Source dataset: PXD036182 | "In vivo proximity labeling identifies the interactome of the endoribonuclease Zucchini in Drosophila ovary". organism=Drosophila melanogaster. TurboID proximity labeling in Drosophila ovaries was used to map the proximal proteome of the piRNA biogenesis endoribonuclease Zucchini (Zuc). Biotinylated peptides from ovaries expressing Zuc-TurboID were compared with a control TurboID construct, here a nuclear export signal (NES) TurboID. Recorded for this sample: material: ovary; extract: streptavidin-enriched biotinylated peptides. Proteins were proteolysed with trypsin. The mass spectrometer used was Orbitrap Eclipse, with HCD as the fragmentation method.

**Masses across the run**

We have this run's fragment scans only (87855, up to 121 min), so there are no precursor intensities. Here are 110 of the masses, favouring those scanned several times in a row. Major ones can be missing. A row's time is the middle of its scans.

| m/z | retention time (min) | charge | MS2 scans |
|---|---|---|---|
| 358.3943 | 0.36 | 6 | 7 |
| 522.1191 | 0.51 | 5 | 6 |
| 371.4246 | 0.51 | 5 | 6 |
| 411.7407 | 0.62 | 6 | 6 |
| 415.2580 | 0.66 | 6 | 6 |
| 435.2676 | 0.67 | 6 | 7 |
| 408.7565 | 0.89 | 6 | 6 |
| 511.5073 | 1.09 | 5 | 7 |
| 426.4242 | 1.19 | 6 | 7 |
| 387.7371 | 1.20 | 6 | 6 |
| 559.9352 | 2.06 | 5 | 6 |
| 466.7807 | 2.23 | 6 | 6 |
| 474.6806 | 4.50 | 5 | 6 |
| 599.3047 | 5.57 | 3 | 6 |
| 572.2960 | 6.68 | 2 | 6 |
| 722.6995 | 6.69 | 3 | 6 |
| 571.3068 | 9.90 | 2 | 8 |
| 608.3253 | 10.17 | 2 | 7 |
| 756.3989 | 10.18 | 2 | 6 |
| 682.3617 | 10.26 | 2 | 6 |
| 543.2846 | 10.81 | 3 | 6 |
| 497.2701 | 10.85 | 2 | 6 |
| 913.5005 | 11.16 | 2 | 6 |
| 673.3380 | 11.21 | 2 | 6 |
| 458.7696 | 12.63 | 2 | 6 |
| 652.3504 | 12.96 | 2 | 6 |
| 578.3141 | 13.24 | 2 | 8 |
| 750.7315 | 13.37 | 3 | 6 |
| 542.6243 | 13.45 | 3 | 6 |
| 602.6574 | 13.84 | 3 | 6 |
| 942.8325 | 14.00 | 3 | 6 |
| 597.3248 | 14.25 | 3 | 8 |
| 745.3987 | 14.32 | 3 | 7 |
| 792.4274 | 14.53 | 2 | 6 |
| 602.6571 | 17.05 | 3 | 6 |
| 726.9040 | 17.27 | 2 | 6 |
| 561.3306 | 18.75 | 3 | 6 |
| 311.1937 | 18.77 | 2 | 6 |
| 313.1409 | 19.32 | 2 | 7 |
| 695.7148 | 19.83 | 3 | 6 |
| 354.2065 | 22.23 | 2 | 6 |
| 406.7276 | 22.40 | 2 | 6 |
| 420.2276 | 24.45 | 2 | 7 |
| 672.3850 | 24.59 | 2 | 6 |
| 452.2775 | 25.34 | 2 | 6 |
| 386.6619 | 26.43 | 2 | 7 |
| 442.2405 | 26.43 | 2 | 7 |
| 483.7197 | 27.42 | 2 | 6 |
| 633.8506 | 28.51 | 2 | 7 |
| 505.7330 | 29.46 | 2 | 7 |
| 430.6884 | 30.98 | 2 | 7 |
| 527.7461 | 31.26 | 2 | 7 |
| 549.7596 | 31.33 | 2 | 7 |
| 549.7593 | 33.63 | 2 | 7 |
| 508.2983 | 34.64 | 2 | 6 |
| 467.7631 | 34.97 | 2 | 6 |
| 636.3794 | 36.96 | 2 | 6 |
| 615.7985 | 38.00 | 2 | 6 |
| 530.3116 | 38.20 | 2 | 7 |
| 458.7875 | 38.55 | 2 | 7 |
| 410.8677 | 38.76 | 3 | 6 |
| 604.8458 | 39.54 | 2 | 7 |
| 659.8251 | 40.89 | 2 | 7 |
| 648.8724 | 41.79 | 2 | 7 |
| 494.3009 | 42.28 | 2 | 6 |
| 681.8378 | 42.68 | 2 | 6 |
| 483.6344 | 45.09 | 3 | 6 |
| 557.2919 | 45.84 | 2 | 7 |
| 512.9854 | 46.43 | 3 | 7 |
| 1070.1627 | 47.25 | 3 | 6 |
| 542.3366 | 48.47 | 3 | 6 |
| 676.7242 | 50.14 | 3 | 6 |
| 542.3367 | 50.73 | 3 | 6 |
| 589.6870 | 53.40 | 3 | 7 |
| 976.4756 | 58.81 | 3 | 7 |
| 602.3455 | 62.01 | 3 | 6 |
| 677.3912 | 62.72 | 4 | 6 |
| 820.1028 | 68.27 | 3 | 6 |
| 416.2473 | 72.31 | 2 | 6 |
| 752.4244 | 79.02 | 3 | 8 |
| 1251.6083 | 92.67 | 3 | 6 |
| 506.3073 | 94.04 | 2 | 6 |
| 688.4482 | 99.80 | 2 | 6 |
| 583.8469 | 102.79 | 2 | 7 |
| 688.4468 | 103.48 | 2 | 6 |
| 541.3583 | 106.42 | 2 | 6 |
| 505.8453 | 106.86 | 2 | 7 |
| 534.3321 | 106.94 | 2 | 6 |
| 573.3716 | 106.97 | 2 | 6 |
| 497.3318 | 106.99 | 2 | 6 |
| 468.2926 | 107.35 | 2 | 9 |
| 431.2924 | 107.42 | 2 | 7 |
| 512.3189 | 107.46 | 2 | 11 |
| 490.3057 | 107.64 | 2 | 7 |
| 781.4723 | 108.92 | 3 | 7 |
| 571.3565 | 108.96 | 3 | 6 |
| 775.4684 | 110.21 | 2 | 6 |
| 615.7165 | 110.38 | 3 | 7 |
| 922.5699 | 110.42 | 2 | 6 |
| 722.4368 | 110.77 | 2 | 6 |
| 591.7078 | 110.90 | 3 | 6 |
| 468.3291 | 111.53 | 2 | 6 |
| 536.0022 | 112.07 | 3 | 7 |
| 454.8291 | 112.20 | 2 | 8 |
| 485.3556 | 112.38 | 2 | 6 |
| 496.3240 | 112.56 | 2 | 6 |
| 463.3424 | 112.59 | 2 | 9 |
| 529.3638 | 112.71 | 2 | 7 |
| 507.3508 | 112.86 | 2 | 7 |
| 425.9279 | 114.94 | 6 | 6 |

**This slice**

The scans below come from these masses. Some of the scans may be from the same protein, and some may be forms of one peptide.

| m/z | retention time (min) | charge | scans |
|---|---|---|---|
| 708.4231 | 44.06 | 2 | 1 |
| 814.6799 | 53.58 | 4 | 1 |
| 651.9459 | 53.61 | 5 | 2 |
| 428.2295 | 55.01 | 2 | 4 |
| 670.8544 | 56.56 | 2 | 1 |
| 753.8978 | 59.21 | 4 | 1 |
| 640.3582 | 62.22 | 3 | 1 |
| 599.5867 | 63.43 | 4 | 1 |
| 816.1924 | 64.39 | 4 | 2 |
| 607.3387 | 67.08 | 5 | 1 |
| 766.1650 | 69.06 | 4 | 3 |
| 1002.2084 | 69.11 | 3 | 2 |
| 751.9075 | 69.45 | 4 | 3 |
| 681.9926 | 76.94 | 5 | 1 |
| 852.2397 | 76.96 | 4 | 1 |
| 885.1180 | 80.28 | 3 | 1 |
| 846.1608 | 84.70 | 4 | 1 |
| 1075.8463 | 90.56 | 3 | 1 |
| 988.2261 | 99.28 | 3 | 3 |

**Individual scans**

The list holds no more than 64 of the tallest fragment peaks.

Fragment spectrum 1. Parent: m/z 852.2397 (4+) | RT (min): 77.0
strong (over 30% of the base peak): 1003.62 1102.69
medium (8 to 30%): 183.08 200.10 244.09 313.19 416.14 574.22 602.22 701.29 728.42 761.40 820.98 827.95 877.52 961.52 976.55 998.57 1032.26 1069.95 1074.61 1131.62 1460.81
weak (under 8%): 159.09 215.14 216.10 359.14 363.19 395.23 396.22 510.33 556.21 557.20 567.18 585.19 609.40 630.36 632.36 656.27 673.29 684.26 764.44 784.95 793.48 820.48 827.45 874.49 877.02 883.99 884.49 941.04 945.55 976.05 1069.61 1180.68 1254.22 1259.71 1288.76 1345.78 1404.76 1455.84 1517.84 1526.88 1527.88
Proposed peptide: AQLTGSITKFDGALIHLIAPVKGLSLEGVLSEK [high, 90%]
Protein: Apolipophorins (apolpp, Q9V496)
Fragment assignments: b(2)-17 = 183.08 | b(2) = 200.10 | b(3) = 313.19 | y(3) = 363.19 | b(4)-18 = 396.22 | y(12)^2+ = 630.36 | y(6) = 632.36 | y(14)^2+ = 728.42 | y(7) = 761.40 | y(16)^2+ = 820.48 | y(16)^2+ iso1 = 820.98 | b(16)^2+ = 827.45 | b(16)^2+ iso1 = 827.95 | y(8) = 874.49 | y(17)^2+ = 877.02 | y(17)^2+ iso1 = 877.52 | b(17)^2+ = 883.99 | b(17)^2+ iso1 = 884.49 | y(18)^2+ = 945.55 | y(9) = 961.52 | b(19)^2+ = 976.05 | b(19)^2+ iso1 = 976.55 | y(31)^3+ = 1069.61 | y(31)^3+ iso1 = 1069.95 | y(10) = 1074.61 | y(11) = 1131.62 | y(12) = 1259.71 | y(14) = 1455.84 | y(15) = 1526.88 | y(15) iso1 = 1527.88
Probably mixed in: NEDGWVPLSVLVTFK (2+, m/z 852.45): b(2) = 244.09 | y(3) = 395.23 | b(4) = 416.14 | b(5) = 602.22 | b(6) = 701.29 | y(7) = 793.48 | y(9) = 1003.62 | y(10) = 1102.69 | y(11) = 1288.76 | y(12) = 1345.78 | y(13) = 1460.81

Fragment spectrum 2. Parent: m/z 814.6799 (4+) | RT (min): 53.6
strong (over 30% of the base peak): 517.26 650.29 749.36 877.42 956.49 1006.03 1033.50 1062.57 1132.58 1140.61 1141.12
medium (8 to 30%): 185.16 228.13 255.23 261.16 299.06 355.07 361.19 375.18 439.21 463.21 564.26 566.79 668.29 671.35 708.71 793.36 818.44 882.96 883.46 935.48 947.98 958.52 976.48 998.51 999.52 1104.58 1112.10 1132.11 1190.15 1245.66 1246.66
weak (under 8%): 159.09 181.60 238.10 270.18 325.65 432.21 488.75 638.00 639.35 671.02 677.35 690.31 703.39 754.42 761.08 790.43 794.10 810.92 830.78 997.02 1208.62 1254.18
Proposed peptide: SRGFSDVQVGVIVFEETKRYPALLTSDGGK [very high, 99%]
Protein: Apolipophorins (apolpp, Q9V496)
Fragment assignments: internal VQ = 228.13 | y(3) = 261.16 | internal GVI = 270.18 | b(6)^2+ = 325.65 | b(7)^2+ = 375.18 | b(8)^2+ = 439.21 | y(5) = 463.21 | b(9)^2+ = 488.75 | b(10)^2+ = 517.26 | y(6) = 564.26 | b(11)^2+ = 566.79 | y(17)^3+ = 638.00 | y(12)^2+ = 639.35 | b(6) = 650.29 | y(18)^3+ = 671.02 | y(18)^3+ iso1 = 671.35 | y(7) = 677.35 | y(19)^3+ = 708.71 | b(7) = 749.36 | y(8) = 790.43 | b(15)^2+ = 810.92 | y(15)^2+ = 818.44 | b(8) = 877.42 | y(16)^2+ = 882.96 | y(16)^2+ iso1 = 883.46 | y(17)-17^2+ = 947.98 | y(17)^2+ = 956.49 | y(10) = 958.52 | b(9) = 976.48 | y(18)-18^2+ = 997.02 | y(18)^2+ = 1006.03 | b(10) = 1033.50 | y(19)^2+ = 1062.57 | a(11) = 1104.58 | y(20)^2+ = 1112.10 | y(21)-17^2+ = 1132.11 | b(11) = 1132.58 | y(21)^2+ = 1140.61 | y(21)^2+ iso1 = 1141.12 | y(22)^2+ = 1190.15 | b(12) = 1245.66 | b(12) iso1 = 1246.66 | y(23)^2+ = 1254.18

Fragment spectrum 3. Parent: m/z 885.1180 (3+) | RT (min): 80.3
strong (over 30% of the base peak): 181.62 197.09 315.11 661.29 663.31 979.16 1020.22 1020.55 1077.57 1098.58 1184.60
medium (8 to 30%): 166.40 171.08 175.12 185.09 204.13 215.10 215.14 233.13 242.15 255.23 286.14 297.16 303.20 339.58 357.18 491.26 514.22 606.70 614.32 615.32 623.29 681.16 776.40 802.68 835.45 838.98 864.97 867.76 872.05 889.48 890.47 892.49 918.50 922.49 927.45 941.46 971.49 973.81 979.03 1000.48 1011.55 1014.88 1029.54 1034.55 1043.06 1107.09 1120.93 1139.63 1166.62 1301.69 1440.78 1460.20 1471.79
Proposed peptide: (+42.01)-TAAPYNYNYIFKYIIIGDMGVGK [high, 90%]
Protein: Ras-related protein Rab-14 (Rab14, Q86BK8)
Fragment assignments: b(2)-18 = 197.09 | y(2) = 204.13 | b(2) = 215.10 | b(3) = 286.14 | y(3) = 303.20 | y(5) = 491.26 | y(7) = 663.31 | y(8) = 776.40 | y(9) = 889.48 | y(20)^2+ = 1184.60 | y(13) = 1440.78

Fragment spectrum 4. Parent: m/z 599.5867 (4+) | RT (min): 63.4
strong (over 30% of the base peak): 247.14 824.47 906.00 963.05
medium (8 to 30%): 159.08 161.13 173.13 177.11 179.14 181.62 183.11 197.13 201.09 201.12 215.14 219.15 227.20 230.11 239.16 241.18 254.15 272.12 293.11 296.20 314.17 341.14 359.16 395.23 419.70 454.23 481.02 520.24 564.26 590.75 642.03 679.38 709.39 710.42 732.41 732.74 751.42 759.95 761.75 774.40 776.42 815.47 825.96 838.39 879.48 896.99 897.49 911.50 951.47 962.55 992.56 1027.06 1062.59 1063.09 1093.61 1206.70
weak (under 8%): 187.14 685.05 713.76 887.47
Proposed peptide: LSAAEIYEVALRLKESGVATFK [very high, 99%]
Protein: Protein Bride of doubletime (Bdbt, Q9VDE4)
Fragment assignments: internal SA = 159.08 | a(2) = 173.13 | b(2)-18 = 183.11 | internal AE = 201.09 | b(2) = 201.12 | internal SAA = 230.11 | b(3)-18 = 254.15 | internal AAE = 272.12 | internal YE = 293.11 | internal AEI = 314.17 | internal SAAE = 359.16 | y(3) = 395.23 | b(5)-18 = 454.23 | y(17)^3+ = 642.03 | y(18)^3+ = 685.05 | y(7) = 709.39 | y(13)^2+ = 710.42 | y(20)^3+ = 732.41 | y(20)^3+ iso1 = 732.74 | y(14)^2+ = 759.95 | y(15)-18^2+ = 815.47 | y(15)^2+ = 824.47 | y(16)-18^2+ = 896.99 | y(16)-17^2+ = 897.49 | y(16)^2+ = 906.00 | y(17)^2+ = 962.55 | y(17)^2+ iso1 = 963.05 | y(18)^2+ = 1027.06 | y(19)^2+ = 1062.59 | y(19)^2+ iso1 = 1063.09

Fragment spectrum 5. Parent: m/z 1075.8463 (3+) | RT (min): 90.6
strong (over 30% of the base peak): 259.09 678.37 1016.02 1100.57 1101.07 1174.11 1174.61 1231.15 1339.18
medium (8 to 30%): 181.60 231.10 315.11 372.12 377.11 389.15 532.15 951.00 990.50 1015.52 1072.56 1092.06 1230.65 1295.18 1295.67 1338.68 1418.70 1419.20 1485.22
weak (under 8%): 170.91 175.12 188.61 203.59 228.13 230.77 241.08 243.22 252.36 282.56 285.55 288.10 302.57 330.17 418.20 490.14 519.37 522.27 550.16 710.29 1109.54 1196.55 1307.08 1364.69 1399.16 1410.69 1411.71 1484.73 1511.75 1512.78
Proposed peptide: no reliable match

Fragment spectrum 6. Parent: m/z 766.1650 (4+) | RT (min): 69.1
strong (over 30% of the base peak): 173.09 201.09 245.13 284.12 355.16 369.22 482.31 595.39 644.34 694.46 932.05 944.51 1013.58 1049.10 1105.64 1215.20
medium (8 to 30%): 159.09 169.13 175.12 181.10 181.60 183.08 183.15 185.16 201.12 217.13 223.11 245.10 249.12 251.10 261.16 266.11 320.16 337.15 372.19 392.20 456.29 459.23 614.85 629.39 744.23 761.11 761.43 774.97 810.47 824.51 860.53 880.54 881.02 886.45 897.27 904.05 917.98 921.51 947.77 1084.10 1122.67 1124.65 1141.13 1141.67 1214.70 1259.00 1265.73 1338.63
Proposed peptide: EATAC(+57.02)TFALAYGSAVK(+57.02)QINKWVLLPPR [moderate, 65%]; or something unlisted [very low, 35%]
Protein: Apolipophorins (apolpp, Q9V496), if the peptide is right
Fragment assignments: imm(W) = 159.09 | a(2) = 173.09 | y(1) = 175.12 | b(2)-18 = 183.08 | b(2) = 201.09 | internal TF = 249.12 | b(3)-18 = 284.12 | internal TFA = 320.16 | b(4)-18 = 355.16 | y(3) = 369.22 | y(4) = 482.31 | y(5) = 595.39 | y(6) = 694.46 | y(20)^3+ = 761.11 | y(12)^2+ = 774.97 | y(13)^2+ = 824.51 | y(7) = 880.54 | y(16)^2+ = 932.05 | y(17)^2+ = 1013.58 | y(18)^2+ = 1049.10 | y(19)^2+ = 1105.64 | y(9) = 1122.67 | y(21)^2+ = 1214.70 | y(21)^2+ iso1 = 1215.20

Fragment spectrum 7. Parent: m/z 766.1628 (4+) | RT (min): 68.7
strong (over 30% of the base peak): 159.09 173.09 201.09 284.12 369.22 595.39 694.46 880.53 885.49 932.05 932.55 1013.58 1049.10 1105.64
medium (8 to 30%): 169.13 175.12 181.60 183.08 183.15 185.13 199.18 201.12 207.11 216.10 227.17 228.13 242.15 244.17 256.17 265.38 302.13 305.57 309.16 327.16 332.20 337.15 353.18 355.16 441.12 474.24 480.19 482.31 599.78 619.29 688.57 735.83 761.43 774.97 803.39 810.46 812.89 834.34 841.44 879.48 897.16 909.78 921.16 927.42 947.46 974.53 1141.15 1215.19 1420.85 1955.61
Proposed peptide: EATAC(+57.02)TFALAYGSAVKQINK(+57.02)WVLLPPR [moderate, 65%]; or EATAC(+57.02)TFALAYGSAVK(+57.02)QINKWVLLPPR [very low, 5%]; or something unlisted [very low, 30%]
The peaks do not settle the modification site.
Protein: Apolipophorins (apolpp, Q9V496), if the peptide is right
Fragment assignments for the first candidate: imm(W) = 159.09 | a(2) = 173.09 | y(1) = 175.12 | b(2)-18 = 183.08 | internal AL = 185.13 | internal LL-28 = 199.18 | b(2) = 201.09 | internal GSA = 216.10 | internal LL = 227.17 | internal IN = 228.13 | internal QI = 242.15 | internal ALA = 256.17 | b(3)-18 = 284.12 | b(3) = 302.13 | internal FAL = 332.20 | b(4)-18 = 355.16 | y(3) = 369.22 | internal AC(+57.02)TF = 480.19 | y(4) = 482.31 | y(5) = 595.39 | y(6) = 694.46 | y(12)^2+ = 774.97 | b(16)-17^2+ = 812.89 | b(8)-18 = 834.34 | y(7) = 880.53 | y(23)^3+ = 897.16 | y(16)^2+ = 932.05 | y(16)^2+ iso1 = 932.55 | y(17)^2+ = 1013.58 | y(18)^2+ = 1049.10 | y(19)^2+ = 1105.64 | y(20)^2+ = 1141.15 | y(11) = 1420.85

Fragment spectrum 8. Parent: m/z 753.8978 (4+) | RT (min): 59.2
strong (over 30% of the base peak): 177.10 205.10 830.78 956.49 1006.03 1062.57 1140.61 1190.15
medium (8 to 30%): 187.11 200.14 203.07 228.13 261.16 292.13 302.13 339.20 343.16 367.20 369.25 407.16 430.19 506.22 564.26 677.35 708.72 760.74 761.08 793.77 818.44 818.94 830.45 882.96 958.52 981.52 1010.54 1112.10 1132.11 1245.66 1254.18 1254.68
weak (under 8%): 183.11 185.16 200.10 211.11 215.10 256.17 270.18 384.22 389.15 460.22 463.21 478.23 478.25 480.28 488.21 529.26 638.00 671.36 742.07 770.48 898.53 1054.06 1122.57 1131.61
Compared with scan 2, the neutral mass is about 243.13 Da lighter. Recurring here: scan 2's y(17)^3+, y(18)^2+, y(19)^2+, y(19)^3+, y(20)^2+, y(21)^2+, y(22)^2+ and y(23)^2+. Shifted by that mass: scan 2's b(6) to 407.16 (b(4) here), b(7) to 506.22 (b(5) here).
Proposed peptide: GFSDVQVGVIVFEETKRYPALLTSDGGK [very high, 99%]
Protein: Apolipophorins (apolpp, Q9V496)
Fragment assignments: a(2) = 177.10 | y(2)-17 = 187.11 | internal VQ-28 = 200.14 | internal SD = 203.07 | b(2) = 205.10 | internal DV = 215.10 | internal VQ = 228.13 | internal VGV = 256.17 | y(3) = 261.16 | internal GVI = 270.18 | b(3) = 292.13 | internal SDV = 302.13 | internal DVQ = 343.16 | internal VGVI = 369.25 | internal VQVG = 384.22 | b(4)-18 = 389.15 | b(4) = 407.16 | internal SDVQ = 430.19 | y(5) = 463.21 | a(5) = 478.23 | b(5)-18 = 488.21 | b(5) = 506.22 | y(6) = 564.26 | y(17)^3+ = 638.00 | y(7) = 677.35 | y(19)^3+ = 708.72 | y(21)^3+ = 760.74 | y(21)^3+ iso1 = 761.08 | y(22)^3+ = 793.77 | y(15)^2+ = 818.44 | y(15)^2+ iso1 = 818.94 | y(16)^2+ = 882.96 | y(17)^2+ = 956.49 | y(10) = 958.52 | y(18)^2+ = 1006.03 | y(19)-17^2+ = 1054.06 | y(19)^2+ = 1062.57 | y(20)^2+ = 1112.10 | y(21)-18^2+ = 1131.61 | y(21)-17^2+ = 1132.11 | y(21)^2+ = 1140.61 | y(22)^2+ = 1190.15 | y(23)-17^2+ = 1245.66 | y(23)^2+ = 1254.18 | y(23)^2+ iso1 = 1254.68

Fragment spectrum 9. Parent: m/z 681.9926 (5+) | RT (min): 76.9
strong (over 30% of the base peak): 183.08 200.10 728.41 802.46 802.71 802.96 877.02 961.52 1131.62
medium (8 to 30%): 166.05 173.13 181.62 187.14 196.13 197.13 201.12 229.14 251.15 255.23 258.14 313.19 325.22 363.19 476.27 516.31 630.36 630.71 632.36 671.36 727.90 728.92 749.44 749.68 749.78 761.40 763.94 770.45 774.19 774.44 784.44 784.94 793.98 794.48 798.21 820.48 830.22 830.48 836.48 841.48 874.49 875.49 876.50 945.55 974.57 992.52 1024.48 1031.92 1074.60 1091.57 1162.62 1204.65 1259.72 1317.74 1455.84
Same neutral mass as scan 1, at another charge and at about the same time. The peaks in common include scan 1's y(10), y(11), y(12), y(12)^2+, y(14), y(16)^2+, y(17)^2+ and y(18)^2+.
Proposed peptide: AQLTGSITKFDGALIHLIAPVKGLSLEGVLSEK [very high, 99%]
Protein: Apolipophorins (apolpp, Q9V496)
Fragment assignments: internal SI-28 = 173.13 | b(2)-17 = 183.08 | internal PV = 197.13 | b(2) = 200.10 | internal SI = 201.12 | internal IH = 251.15 | y(2)-18 = 258.14 | b(3) = 313.19 | internal PVK = 325.22 | y(3) = 363.19 | y(4) = 476.27 | y(12)^2+ = 630.36 | y(18)^3+ = 630.71 | y(6) = 632.36 | y(7) = 761.40 | y(15)^2+ = 763.94 | y(16)^2+ = 820.48 | y(8) = 874.49 | y(8) iso1 = 875.49 | y(17)^2+ = 877.02 | y(18)^2+ = 945.55 | y(9) = 961.52 | y(30)^3+ = 1031.92 | y(10) = 1074.60 | y(11) = 1131.62 | y(12) = 1259.72 | y(14) = 1455.84

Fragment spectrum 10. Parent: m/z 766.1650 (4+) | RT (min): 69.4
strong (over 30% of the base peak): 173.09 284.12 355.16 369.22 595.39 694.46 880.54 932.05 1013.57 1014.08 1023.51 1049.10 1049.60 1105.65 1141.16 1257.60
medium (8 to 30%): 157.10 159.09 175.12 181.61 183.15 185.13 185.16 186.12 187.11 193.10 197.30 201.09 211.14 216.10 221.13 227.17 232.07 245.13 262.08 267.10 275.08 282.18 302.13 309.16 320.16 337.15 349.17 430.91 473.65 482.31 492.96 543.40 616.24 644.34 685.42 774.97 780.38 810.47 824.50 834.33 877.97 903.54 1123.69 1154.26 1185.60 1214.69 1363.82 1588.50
Proposed peptide: EATAC(+57.02)TFALAYGSAVK(+57.02)QINKWVLLPPR [moderate, 80%]; or EATAC(+57.02)TFALAYGSAVKQINK(+57.02)WVLLPPR [very low, 10%]
The peaks do not settle the modification site.
Protein: Apolipophorins (apolpp, Q9V496)
Fragment assignments for the first candidate: imm(W) = 159.09 | a(2) = 173.09 | y(1) = 175.12 | internal LP-28 = 183.15 | internal AL = 185.13 | b(2) = 201.09 | internal LP = 211.14 | internal GSA = 216.10 | internal LL = 227.17 | internal AC(+57.02) = 232.07 | internal C(+57.02)T = 262.08 | b(3)-18 = 284.12 | b(3) = 302.13 | internal TFA = 320.16 | b(4)-18 = 355.16 | y(3) = 369.22 | y(4) = 482.31 | y(5) = 595.39 | b(6)-18 = 616.24 | y(6) = 694.46 | y(12)^2+ = 774.97 | y(13)^2+ = 824.50 | b(8)-18 = 834.33 | y(7) = 880.54 | y(15)^2+ = 903.54 | y(16)^2+ = 932.05 | y(17)^2+ = 1013.57 | y(18)^2+ = 1049.10 | y(18)^2+ iso1 = 1049.60 | y(19)^2+ = 1105.65 | y(20)^2+ = 1141.16 | y(21)^2+ = 1214.69 | y(11) = 1363.82

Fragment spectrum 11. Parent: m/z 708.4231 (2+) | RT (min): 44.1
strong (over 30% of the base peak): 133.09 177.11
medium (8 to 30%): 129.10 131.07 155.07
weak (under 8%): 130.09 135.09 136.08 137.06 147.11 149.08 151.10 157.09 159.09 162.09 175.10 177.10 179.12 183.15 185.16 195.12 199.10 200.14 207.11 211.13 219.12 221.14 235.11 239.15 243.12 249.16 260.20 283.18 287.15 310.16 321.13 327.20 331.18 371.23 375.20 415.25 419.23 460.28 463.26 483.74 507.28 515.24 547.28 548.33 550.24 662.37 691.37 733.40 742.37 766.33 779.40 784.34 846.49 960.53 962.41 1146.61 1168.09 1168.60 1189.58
Proposed peptide: no reliable match

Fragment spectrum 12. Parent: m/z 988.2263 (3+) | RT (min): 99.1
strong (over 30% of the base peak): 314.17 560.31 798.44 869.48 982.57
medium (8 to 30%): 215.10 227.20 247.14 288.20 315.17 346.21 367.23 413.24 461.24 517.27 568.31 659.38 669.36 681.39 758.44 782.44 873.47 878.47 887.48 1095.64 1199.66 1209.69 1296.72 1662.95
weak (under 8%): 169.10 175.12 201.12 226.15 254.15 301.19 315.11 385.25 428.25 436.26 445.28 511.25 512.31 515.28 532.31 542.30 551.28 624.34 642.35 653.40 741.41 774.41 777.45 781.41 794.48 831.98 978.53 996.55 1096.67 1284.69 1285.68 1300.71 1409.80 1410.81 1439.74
Proposed peptide: VDVVFVVDINVTPGVLSNLIAPAINDIR [very high, 99%]
Protein: Apolipophorins (apolpp, Q9V496)
Fragment assignments: internal AP = 169.10 | y(1) = 175.12 | internal VT = 201.12 | b(2) = 215.10 | internal VF = 247.14 | internal PGV = 254.15 | y(2) = 288.20 | b(3) = 314.17 | internal NVT = 315.17 | internal VVF = 346.21 | internal PGVL = 367.23 | a(4) = 385.25 | b(4) = 413.24 | internal INVT = 428.25 | internal VVFV = 445.28 | internal DVVF = 461.24 | internal PAIND = 511.25 | y(4) = 517.27 | a(5) = 532.31 | b(5)-18 = 542.30 | b(5) = 560.31 | internal PGVLSN = 568.31 | internal PAINDI = 624.34 | b(6) = 659.38 | b(7) = 758.44 | y(7)-17 = 781.41 | y(7) = 798.44 | y(16)^2+ = 831.98 | y(8) = 869.48 | b(8) = 873.47 | y(9) = 982.57 | y(10) = 1095.64 | b(11) = 1199.66 | y(11) = 1209.69 | y(12) = 1296.72 | b(12) = 1300.71 | y(13) = 1409.80 | y(13) iso1 = 1410.81 | y(16) = 1662.95

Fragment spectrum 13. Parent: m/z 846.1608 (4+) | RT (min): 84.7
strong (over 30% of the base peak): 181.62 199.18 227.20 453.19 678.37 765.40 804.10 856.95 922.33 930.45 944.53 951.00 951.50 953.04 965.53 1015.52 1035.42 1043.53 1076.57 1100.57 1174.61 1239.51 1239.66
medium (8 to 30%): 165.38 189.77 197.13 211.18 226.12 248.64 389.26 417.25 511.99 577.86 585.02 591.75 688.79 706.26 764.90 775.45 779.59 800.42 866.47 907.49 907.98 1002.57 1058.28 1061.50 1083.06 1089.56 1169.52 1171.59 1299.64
Proposed peptide: RQ(+0.98)EMC(+57.02)SELFGIESTLAFNFITLDSRPYR [high, 85%]; or something unlisted [very low, 15%]
Protein: Apolipophorins (apolpp, Q9V496)
Fragment assignments: b(9)^2+ = 591.75 | y(5) = 678.37 | b(5) = 706.26 | y(12)^2+ = 764.90 | y(12)^2+ iso1 = 765.40 | y(13)^2+ = 800.42 | y(14)^2+ = 856.95 | b(7) = 922.33 | y(16)^2+ = 951.00 | y(16)^2+ iso1 = 951.50 | y(17)^2+ = 1015.52 | b(8) = 1035.42 | y(19)^2+ = 1100.57 | b(10) = 1239.51

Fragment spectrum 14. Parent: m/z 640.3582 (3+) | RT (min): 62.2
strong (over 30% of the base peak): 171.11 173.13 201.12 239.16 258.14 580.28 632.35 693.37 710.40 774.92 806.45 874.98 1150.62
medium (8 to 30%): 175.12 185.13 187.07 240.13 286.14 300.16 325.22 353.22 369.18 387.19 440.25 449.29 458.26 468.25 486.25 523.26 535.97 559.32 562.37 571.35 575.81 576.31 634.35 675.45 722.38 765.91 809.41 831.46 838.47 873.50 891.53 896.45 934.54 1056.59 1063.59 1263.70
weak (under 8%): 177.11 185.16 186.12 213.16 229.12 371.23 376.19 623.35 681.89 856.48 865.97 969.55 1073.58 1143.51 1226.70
Proposed peptide: GLSLEGVLSEKLIGFNSR [very high, 99%]
Protein: Apolipophorins (apolpp, Q9V496)
Fragment assignments: b(2) = 171.11 | internal LS-28 = 173.13 | y(1) = 175.12 | internal VL-28 = 185.16 | internal EG = 187.07 | internal LS = 201.12 | internal VL = 213.16 | b(3)-18 = 240.13 | b(3) = 258.14 | internal EGV = 286.14 | internal LEG = 300.16 | b(4)-18 = 353.22 | b(4) = 371.23 | y(3) = 376.19 | internal SLEG = 387.19 | internal LSEK = 458.26 | y(4) = 523.26 | y(10)^2+ = 575.81 | y(10)^2+ iso1 = 576.31 | y(5) = 580.28 | y(11)-18^2+ = 623.35 | y(11)^2+ = 632.35 | parent-18^3+ = 634.35 | y(12)^2+ = 681.89 | y(6) = 693.37 | y(13)^2+ = 710.40 | y(14)-18^2+ = 765.91 | y(14)^2+ = 774.92 | y(7) = 806.45 | y(15)^2+ = 831.46 | b(9)-18 = 838.47 | b(9) = 856.48 | y(16)-18^2+ = 865.97 | y(16)^2+ = 874.98 | y(8) = 934.54 | y(9) = 1063.59 | y(10) = 1150.62 | b(12) = 1226.70 | y(11) = 1263.70

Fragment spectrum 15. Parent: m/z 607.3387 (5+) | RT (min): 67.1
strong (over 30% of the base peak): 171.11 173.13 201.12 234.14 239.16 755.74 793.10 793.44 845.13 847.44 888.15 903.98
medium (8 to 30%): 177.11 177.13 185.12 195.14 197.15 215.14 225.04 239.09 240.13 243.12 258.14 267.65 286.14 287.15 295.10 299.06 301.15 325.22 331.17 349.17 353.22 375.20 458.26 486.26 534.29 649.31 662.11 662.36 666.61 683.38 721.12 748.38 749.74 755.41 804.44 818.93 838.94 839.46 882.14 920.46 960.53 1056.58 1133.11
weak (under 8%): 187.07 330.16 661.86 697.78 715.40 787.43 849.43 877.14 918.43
Proposed peptide: GLSLEGVLSEKLIGFNSRLVATVDGKDSK [very high, 99%]
Protein: Apolipophorins (apolpp, Q9V496)
Fragment assignments: b(2) = 171.11 | internal LS-28 = 173.13 | internal EG = 187.07 | internal LS = 201.12 | y(2) = 234.14 | b(3)-18 = 240.13 | b(3) = 258.14 | y(5)^2+ = 267.65 | internal EGV = 286.14 | internal DGK = 301.15 | internal SLE = 330.16 | y(3) = 349.17 | b(4)-18 = 353.22 | internal LSEK = 458.26 | y(5) = 534.29 | y(6) = 649.31 | y(19)^3+ = 683.38 | y(7) = 748.38 | y(21)^3+ = 755.41 | y(22)^3+ = 793.10 | y(22)^3+ iso1 = 793.44 | y(15)^2+ = 818.93 | y(24)^3+ = 845.13 | y(16)^2+ = 847.44 | y(8) = 849.43 | y(25)^3+ = 888.15 | y(17)^2+ = 903.98 | y(9) = 920.46 | y(18)^2+ = 960.53

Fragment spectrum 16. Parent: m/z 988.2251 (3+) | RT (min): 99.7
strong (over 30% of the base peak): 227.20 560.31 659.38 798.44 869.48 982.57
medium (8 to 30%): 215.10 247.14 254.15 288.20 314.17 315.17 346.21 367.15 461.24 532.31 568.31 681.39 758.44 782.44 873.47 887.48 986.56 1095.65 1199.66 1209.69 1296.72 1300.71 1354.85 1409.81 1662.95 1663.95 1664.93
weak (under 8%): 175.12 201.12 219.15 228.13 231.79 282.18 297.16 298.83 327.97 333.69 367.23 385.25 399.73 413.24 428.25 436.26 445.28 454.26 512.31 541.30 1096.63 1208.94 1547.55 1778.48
The same precursor as scan 12. Recurring here: scan 12's y(7), y(8), y(9), y(10), y(11), y(12), y(13) and y(16).
Proposed peptide: VDVVFVVDINVTPGVLSNLIAPAINDIR [very high, 99%]
Protein: Apolipophorins (apolpp, Q9V496)
Fragment assignments: y(1) = 175.12 | internal VT = 201.12 | b(2) = 215.10 | internal VF-28 = 219.15 | internal IN = 228.13 | internal VF = 247.14 | internal PGV = 254.15 | internal IAP = 282.18 | y(2) = 288.20 | b(3) = 314.17 | internal NVT = 315.17 | internal VVF = 346.21 | internal PGVL = 367.23 | a(4) = 385.25 | y(7)^2+ = 399.73 | b(4) = 413.24 | internal INVT = 428.25 | internal VVFV = 445.28 | internal PGVLS = 454.26 | internal DVVF = 461.24 | a(5) = 532.31 | b(5) = 560.31 | internal PGVLSN = 568.31 | b(6) = 659.38 | b(7) = 758.44 | y(7) = 798.44 | y(8) = 869.48 | b(8) = 873.47 | y(9) = 982.57 | b(9) = 986.56 | y(10) = 1095.65 | b(11) = 1199.66 | y(11) = 1209.69 | y(12) = 1296.72 | b(12) = 1300.71 | y(13) = 1409.81 | y(16) = 1662.95 | y(16) iso1 = 1663.95

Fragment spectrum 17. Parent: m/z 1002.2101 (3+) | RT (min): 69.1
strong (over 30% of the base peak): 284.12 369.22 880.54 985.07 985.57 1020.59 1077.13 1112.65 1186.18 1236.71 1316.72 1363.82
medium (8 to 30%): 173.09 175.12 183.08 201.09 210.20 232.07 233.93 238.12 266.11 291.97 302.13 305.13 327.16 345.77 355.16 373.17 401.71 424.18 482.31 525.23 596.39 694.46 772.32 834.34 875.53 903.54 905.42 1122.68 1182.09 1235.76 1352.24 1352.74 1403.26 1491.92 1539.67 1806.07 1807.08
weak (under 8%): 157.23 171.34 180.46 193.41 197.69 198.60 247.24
Proposed peptide: EATAC(+57.02)TFALAYGSAVKQINKWVLLPPR [very high, 99%]
Protein: Apolipophorins (apolpp, Q9V496)
Fragment assignments: a(2) = 173.09 | y(1) = 175.12 | b(2)-18 = 183.08 | b(2) = 201.09 | internal AC(+57.02) = 232.07 | b(3)-18 = 284.12 | b(3) = 302.13 | b(4)-18 = 355.16 | y(3) = 369.22 | b(4) = 373.17 | y(4) = 482.31 | y(6) = 694.46 | b(8)-18 = 834.34 | y(7) = 880.54 | y(16)^2+ = 903.54 | y(17)^2+ = 985.07 | y(17)^2+ iso1 = 985.57 | y(18)^2+ = 1020.59 | y(19)^2+ = 1077.13 | y(20)^2+ = 1112.65 | y(9) = 1122.68 | y(21)^2+ = 1186.18 | y(10) = 1235.76 | y(22)^2+ = 1236.71 | y(23)^2+ = 1316.72 | y(24)^2+ = 1352.24 | y(24)^2+ iso1 = 1352.74 | y(11) = 1363.82 | y(12) = 1491.92 | y(16) = 1806.07 | y(16) iso1 = 1807.08

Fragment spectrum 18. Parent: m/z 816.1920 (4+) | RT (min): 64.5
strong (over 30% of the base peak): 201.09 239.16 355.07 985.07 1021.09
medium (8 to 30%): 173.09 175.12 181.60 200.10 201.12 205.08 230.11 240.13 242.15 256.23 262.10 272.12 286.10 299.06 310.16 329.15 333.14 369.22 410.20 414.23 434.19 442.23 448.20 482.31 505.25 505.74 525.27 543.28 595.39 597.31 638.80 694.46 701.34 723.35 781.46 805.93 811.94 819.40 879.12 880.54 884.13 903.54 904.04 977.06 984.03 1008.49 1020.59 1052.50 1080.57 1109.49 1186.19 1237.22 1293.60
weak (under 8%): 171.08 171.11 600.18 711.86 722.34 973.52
Relative to scan 17, this peptide measures about 257.13 Da heavier. The peaks in common include that scan's y(3), y(4), y(6), y(7), y(16)^2+, y(17)^2+, y(18)^2+ and y(21)^2+.
Proposed peptide: EKEATAC(+57.02)TFALAYGSAVKQINKWVLLPPR [high, 90%]
Protein: Apolipophorins (apolpp, Q9V496)
Fragment assignments: y(1) = 175.12 | b(2)-18 = 240.13 | y(3) = 369.22 | y(4) = 482.31 | y(5) = 595.39 | b(12)-17^2+ = 638.80 | y(6) = 694.46 | parent-17^4+ = 811.94 | y(7) = 880.54 | y(16)^2+ = 903.54 | y(16)^2+ iso1 = 904.04 | y(17)^2+ = 985.07 | y(18)^2+ = 1020.59 | y(18)^2+ iso1 = 1021.09 | b(10) = 1109.49 | y(21)^2+ = 1186.19 | b(12) = 1293.60

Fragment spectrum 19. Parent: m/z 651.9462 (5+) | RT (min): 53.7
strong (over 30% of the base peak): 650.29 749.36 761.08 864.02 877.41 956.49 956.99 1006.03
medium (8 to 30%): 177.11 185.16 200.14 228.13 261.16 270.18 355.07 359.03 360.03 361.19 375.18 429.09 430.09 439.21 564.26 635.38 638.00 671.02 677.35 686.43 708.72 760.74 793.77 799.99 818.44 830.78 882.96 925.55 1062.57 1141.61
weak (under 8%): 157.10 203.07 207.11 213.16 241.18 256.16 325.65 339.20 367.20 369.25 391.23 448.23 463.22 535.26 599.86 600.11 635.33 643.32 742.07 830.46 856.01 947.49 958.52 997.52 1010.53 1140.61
Same neutral mass as scan 2, at another charge and at about the same time. The peaks in common include scan 2's y(16)^2+, y(17)^2+, y(17)^3+, y(18)^2+, y(18)^3+, y(19)^2+, y(19)^3+ and y(21)^2+.
Proposed peptide: SRGFSDVQVGVIVFEETKRYPALLTSDGGK [very high, 99%]
Protein: Apolipophorins (apolpp, Q9V496)
Fragment assignments: internal VG = 157.10 | internal VI-28 = 185.16 | internal VQ-28 = 200.14 | internal VI = 213.16 | internal VQ = 228.13 | internal VGV = 256.16 | y(3) = 261.16 | internal GVI = 270.18 | b(6)^2+ = 325.65 | internal VGVI = 369.25 | b(7)^2+ = 375.18 | b(8)^2+ = 439.21 | b(4) = 448.23 | y(5) = 463.22 | b(5) = 535.26 | y(6) = 564.26 | y(17)^3+ = 638.00 | b(6) = 650.29 | y(18)^3+ = 671.02 | y(7) = 677.35 | y(19)^3+ = 708.72 | b(7) = 749.36 | y(21)^3+ = 760.74 | y(21)^3+ iso1 = 761.08 | y(22)^3+ = 793.77 | y(15)^2+ = 818.44 | b(8) = 877.41 | y(16)^2+ = 882.96 | y(17)-18^2+ = 947.49 | y(17)^2+ = 956.49 | y(17)^2+ iso1 = 956.99 | y(10) = 958.52 | y(18)^2+ = 1006.03 | y(19)^2+ = 1062.57 | y(21)^2+ = 1140.61

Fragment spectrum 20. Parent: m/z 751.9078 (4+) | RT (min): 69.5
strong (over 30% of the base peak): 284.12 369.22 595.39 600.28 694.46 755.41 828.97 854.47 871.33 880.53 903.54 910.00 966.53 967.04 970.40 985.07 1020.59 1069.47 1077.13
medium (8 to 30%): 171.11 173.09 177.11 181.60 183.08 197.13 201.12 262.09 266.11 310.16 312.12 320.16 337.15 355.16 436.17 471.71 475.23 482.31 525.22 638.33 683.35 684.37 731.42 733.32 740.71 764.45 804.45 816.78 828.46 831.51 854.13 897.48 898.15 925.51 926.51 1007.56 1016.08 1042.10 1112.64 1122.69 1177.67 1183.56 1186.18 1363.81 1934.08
Same neutral mass as scan 17, at another charge and at about the same time. Shared peaks include that scan's y(7), y(11), y(16)^2+, y(17)^2+, y(18)^2+, y(19)^2+, y(20)^2+ and y(21)^2+.
Proposed peptide: EATAC(+57.02)TFALAYGSAVKQINKWVLLPPR [very high, 99%]
Protein: Apolipophorins (apolpp, Q9V496)
Fragment assignments: a(2) = 173.09 | b(2)-18 = 183.08 | b(3)-18 = 284.12 | internal TFA = 320.16 | b(4)-18 = 355.16 | y(3) = 369.22 | y(4) = 482.31 | y(5) = 595.39 | y(6) = 694.46 | y(14)^2+ = 831.51 | y(7) = 880.53 | y(16)^2+ = 903.54 | y(17)^2+ = 985.07 | y(18)^2+ = 1020.59 | y(19)^2+ = 1077.13 | y(20)^2+ = 1112.64 | y(21)-17^2+ = 1177.67 | y(21)^2+ = 1186.18 | y(11) = 1363.81

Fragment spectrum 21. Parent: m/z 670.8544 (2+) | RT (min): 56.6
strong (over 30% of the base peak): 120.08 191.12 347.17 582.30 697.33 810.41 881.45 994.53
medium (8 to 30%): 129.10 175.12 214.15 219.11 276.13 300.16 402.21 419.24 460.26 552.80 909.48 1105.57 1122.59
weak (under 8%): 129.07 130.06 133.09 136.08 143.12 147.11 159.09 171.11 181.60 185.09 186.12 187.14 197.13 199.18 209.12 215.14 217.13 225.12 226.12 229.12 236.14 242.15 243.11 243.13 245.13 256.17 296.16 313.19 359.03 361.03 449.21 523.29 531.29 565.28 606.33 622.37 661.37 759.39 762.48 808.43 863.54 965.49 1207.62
Proposed peptide: AFQLALDYPFR [very high, 99%]
Protein: Apolipophorins (apolpp, Q9V496)
Fragment assignments: imm(F) = 120.08 | imm(Y) = 136.08 | y(1) = 175.12 | a(2) = 191.12 | internal QL-28 = 214.15 | internal PF-28 = 217.13 | b(2) = 219.11 | internal LD = 229.12 | internal QL = 242.15 | internal PF = 245.13 | internal FQ = 276.13 | internal ALD = 300.16 | internal QLA = 313.19 | b(3) = 347.17 | y(3)-17 = 402.21 | y(3) = 419.24 | b(4) = 460.26 | b(5) = 531.29 | y(9)-18^2+ = 552.80 | y(4)-17 = 565.28 | y(4) = 582.30 | y(5) = 697.33 | y(6) = 810.41 | y(7) = 881.45 | y(8) = 994.53 | y(9)-17 = 1105.57 | y(9) = 1122.59

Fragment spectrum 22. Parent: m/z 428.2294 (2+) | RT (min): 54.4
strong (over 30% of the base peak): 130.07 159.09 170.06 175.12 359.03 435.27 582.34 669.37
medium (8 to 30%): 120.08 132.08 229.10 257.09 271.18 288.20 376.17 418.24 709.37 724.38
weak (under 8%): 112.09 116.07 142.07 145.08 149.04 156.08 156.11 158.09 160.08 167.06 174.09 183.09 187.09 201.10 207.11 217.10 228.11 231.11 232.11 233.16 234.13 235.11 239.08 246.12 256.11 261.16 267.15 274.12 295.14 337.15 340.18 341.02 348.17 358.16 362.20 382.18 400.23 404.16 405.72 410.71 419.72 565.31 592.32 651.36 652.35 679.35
Proposed peptide: no confident match

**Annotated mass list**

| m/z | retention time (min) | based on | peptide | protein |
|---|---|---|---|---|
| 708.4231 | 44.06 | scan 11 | unknown | - |
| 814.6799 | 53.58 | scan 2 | SRGFSDVQVGVIVFEETKRYPALLTSDGGK | apolpp |
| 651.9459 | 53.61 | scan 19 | SRGFSDVQVGVIVFEETKRYPALLTSDGGK | apolpp |
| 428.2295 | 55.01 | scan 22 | unknown | - |
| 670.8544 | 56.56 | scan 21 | AFQLALDYPFR | apolpp |
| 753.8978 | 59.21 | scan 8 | GFSDVQVGVIVFEETKRYPALLTSDGGK | apolpp |
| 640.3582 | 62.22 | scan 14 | GLSLEGVLSEKLIGFNSR | apolpp |
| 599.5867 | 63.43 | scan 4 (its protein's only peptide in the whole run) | LSAAEIYEVALRLKESGVATFK | Bdbt (rests on one peptide) |
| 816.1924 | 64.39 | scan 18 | EKEATAC(+57.02)TFALAYGSAVKQINKWVLLPPR | apolpp |
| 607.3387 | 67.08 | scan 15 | GLSLEGVLSEKLIGFNSRLVATVDGKDSK | apolpp |
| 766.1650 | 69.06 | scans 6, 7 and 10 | EATAC(+57.02)TFALAYGSAVK(+57.02)QINKWVLLPPR (site uncertain) | apolpp |
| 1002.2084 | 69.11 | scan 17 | EATAC(+57.02)TFALAYGSAVKQINKWVLLPPR | apolpp |
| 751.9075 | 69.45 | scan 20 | EATAC(+57.02)TFALAYGSAVKQINKWVLLPPR | apolpp |
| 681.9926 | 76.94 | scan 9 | AQLTGSITKFDGALIHLIAPVKGLSLEGVLSEK | apolpp |
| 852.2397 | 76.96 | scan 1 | AQLTGSITKFDGALIHLIAPVKGLSLEGVLSEK | apolpp |
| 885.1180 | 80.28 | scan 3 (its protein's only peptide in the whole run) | (+42.01)-TAAPYNYNYIFKYIIIGDMGVGK | Rab14 (rests on one peptide) |
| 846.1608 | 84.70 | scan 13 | RQ(+0.98)EMC(+57.02)SELFGIESTLAFNFITLDSRPYR | apolpp |
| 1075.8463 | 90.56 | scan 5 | unknown | - |
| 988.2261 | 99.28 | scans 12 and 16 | VDVVFVVDINVTPGVLSNLIAPAINDIR | apolpp |

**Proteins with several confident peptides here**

- Scans 1, 2, 8, 9, 10, 12, 13, 14, 15, 16, 17, 18, 19, 20 and 21: 10 peptides of Apolipophorins (apolpp, Q9V496). These scans cover residues 2964-2991, 3005-3033, 3059-3086, 3091-3120, 3174-3184 and 3210-3260 of its 3351 residues. Scans 6 and 7 may belong here too.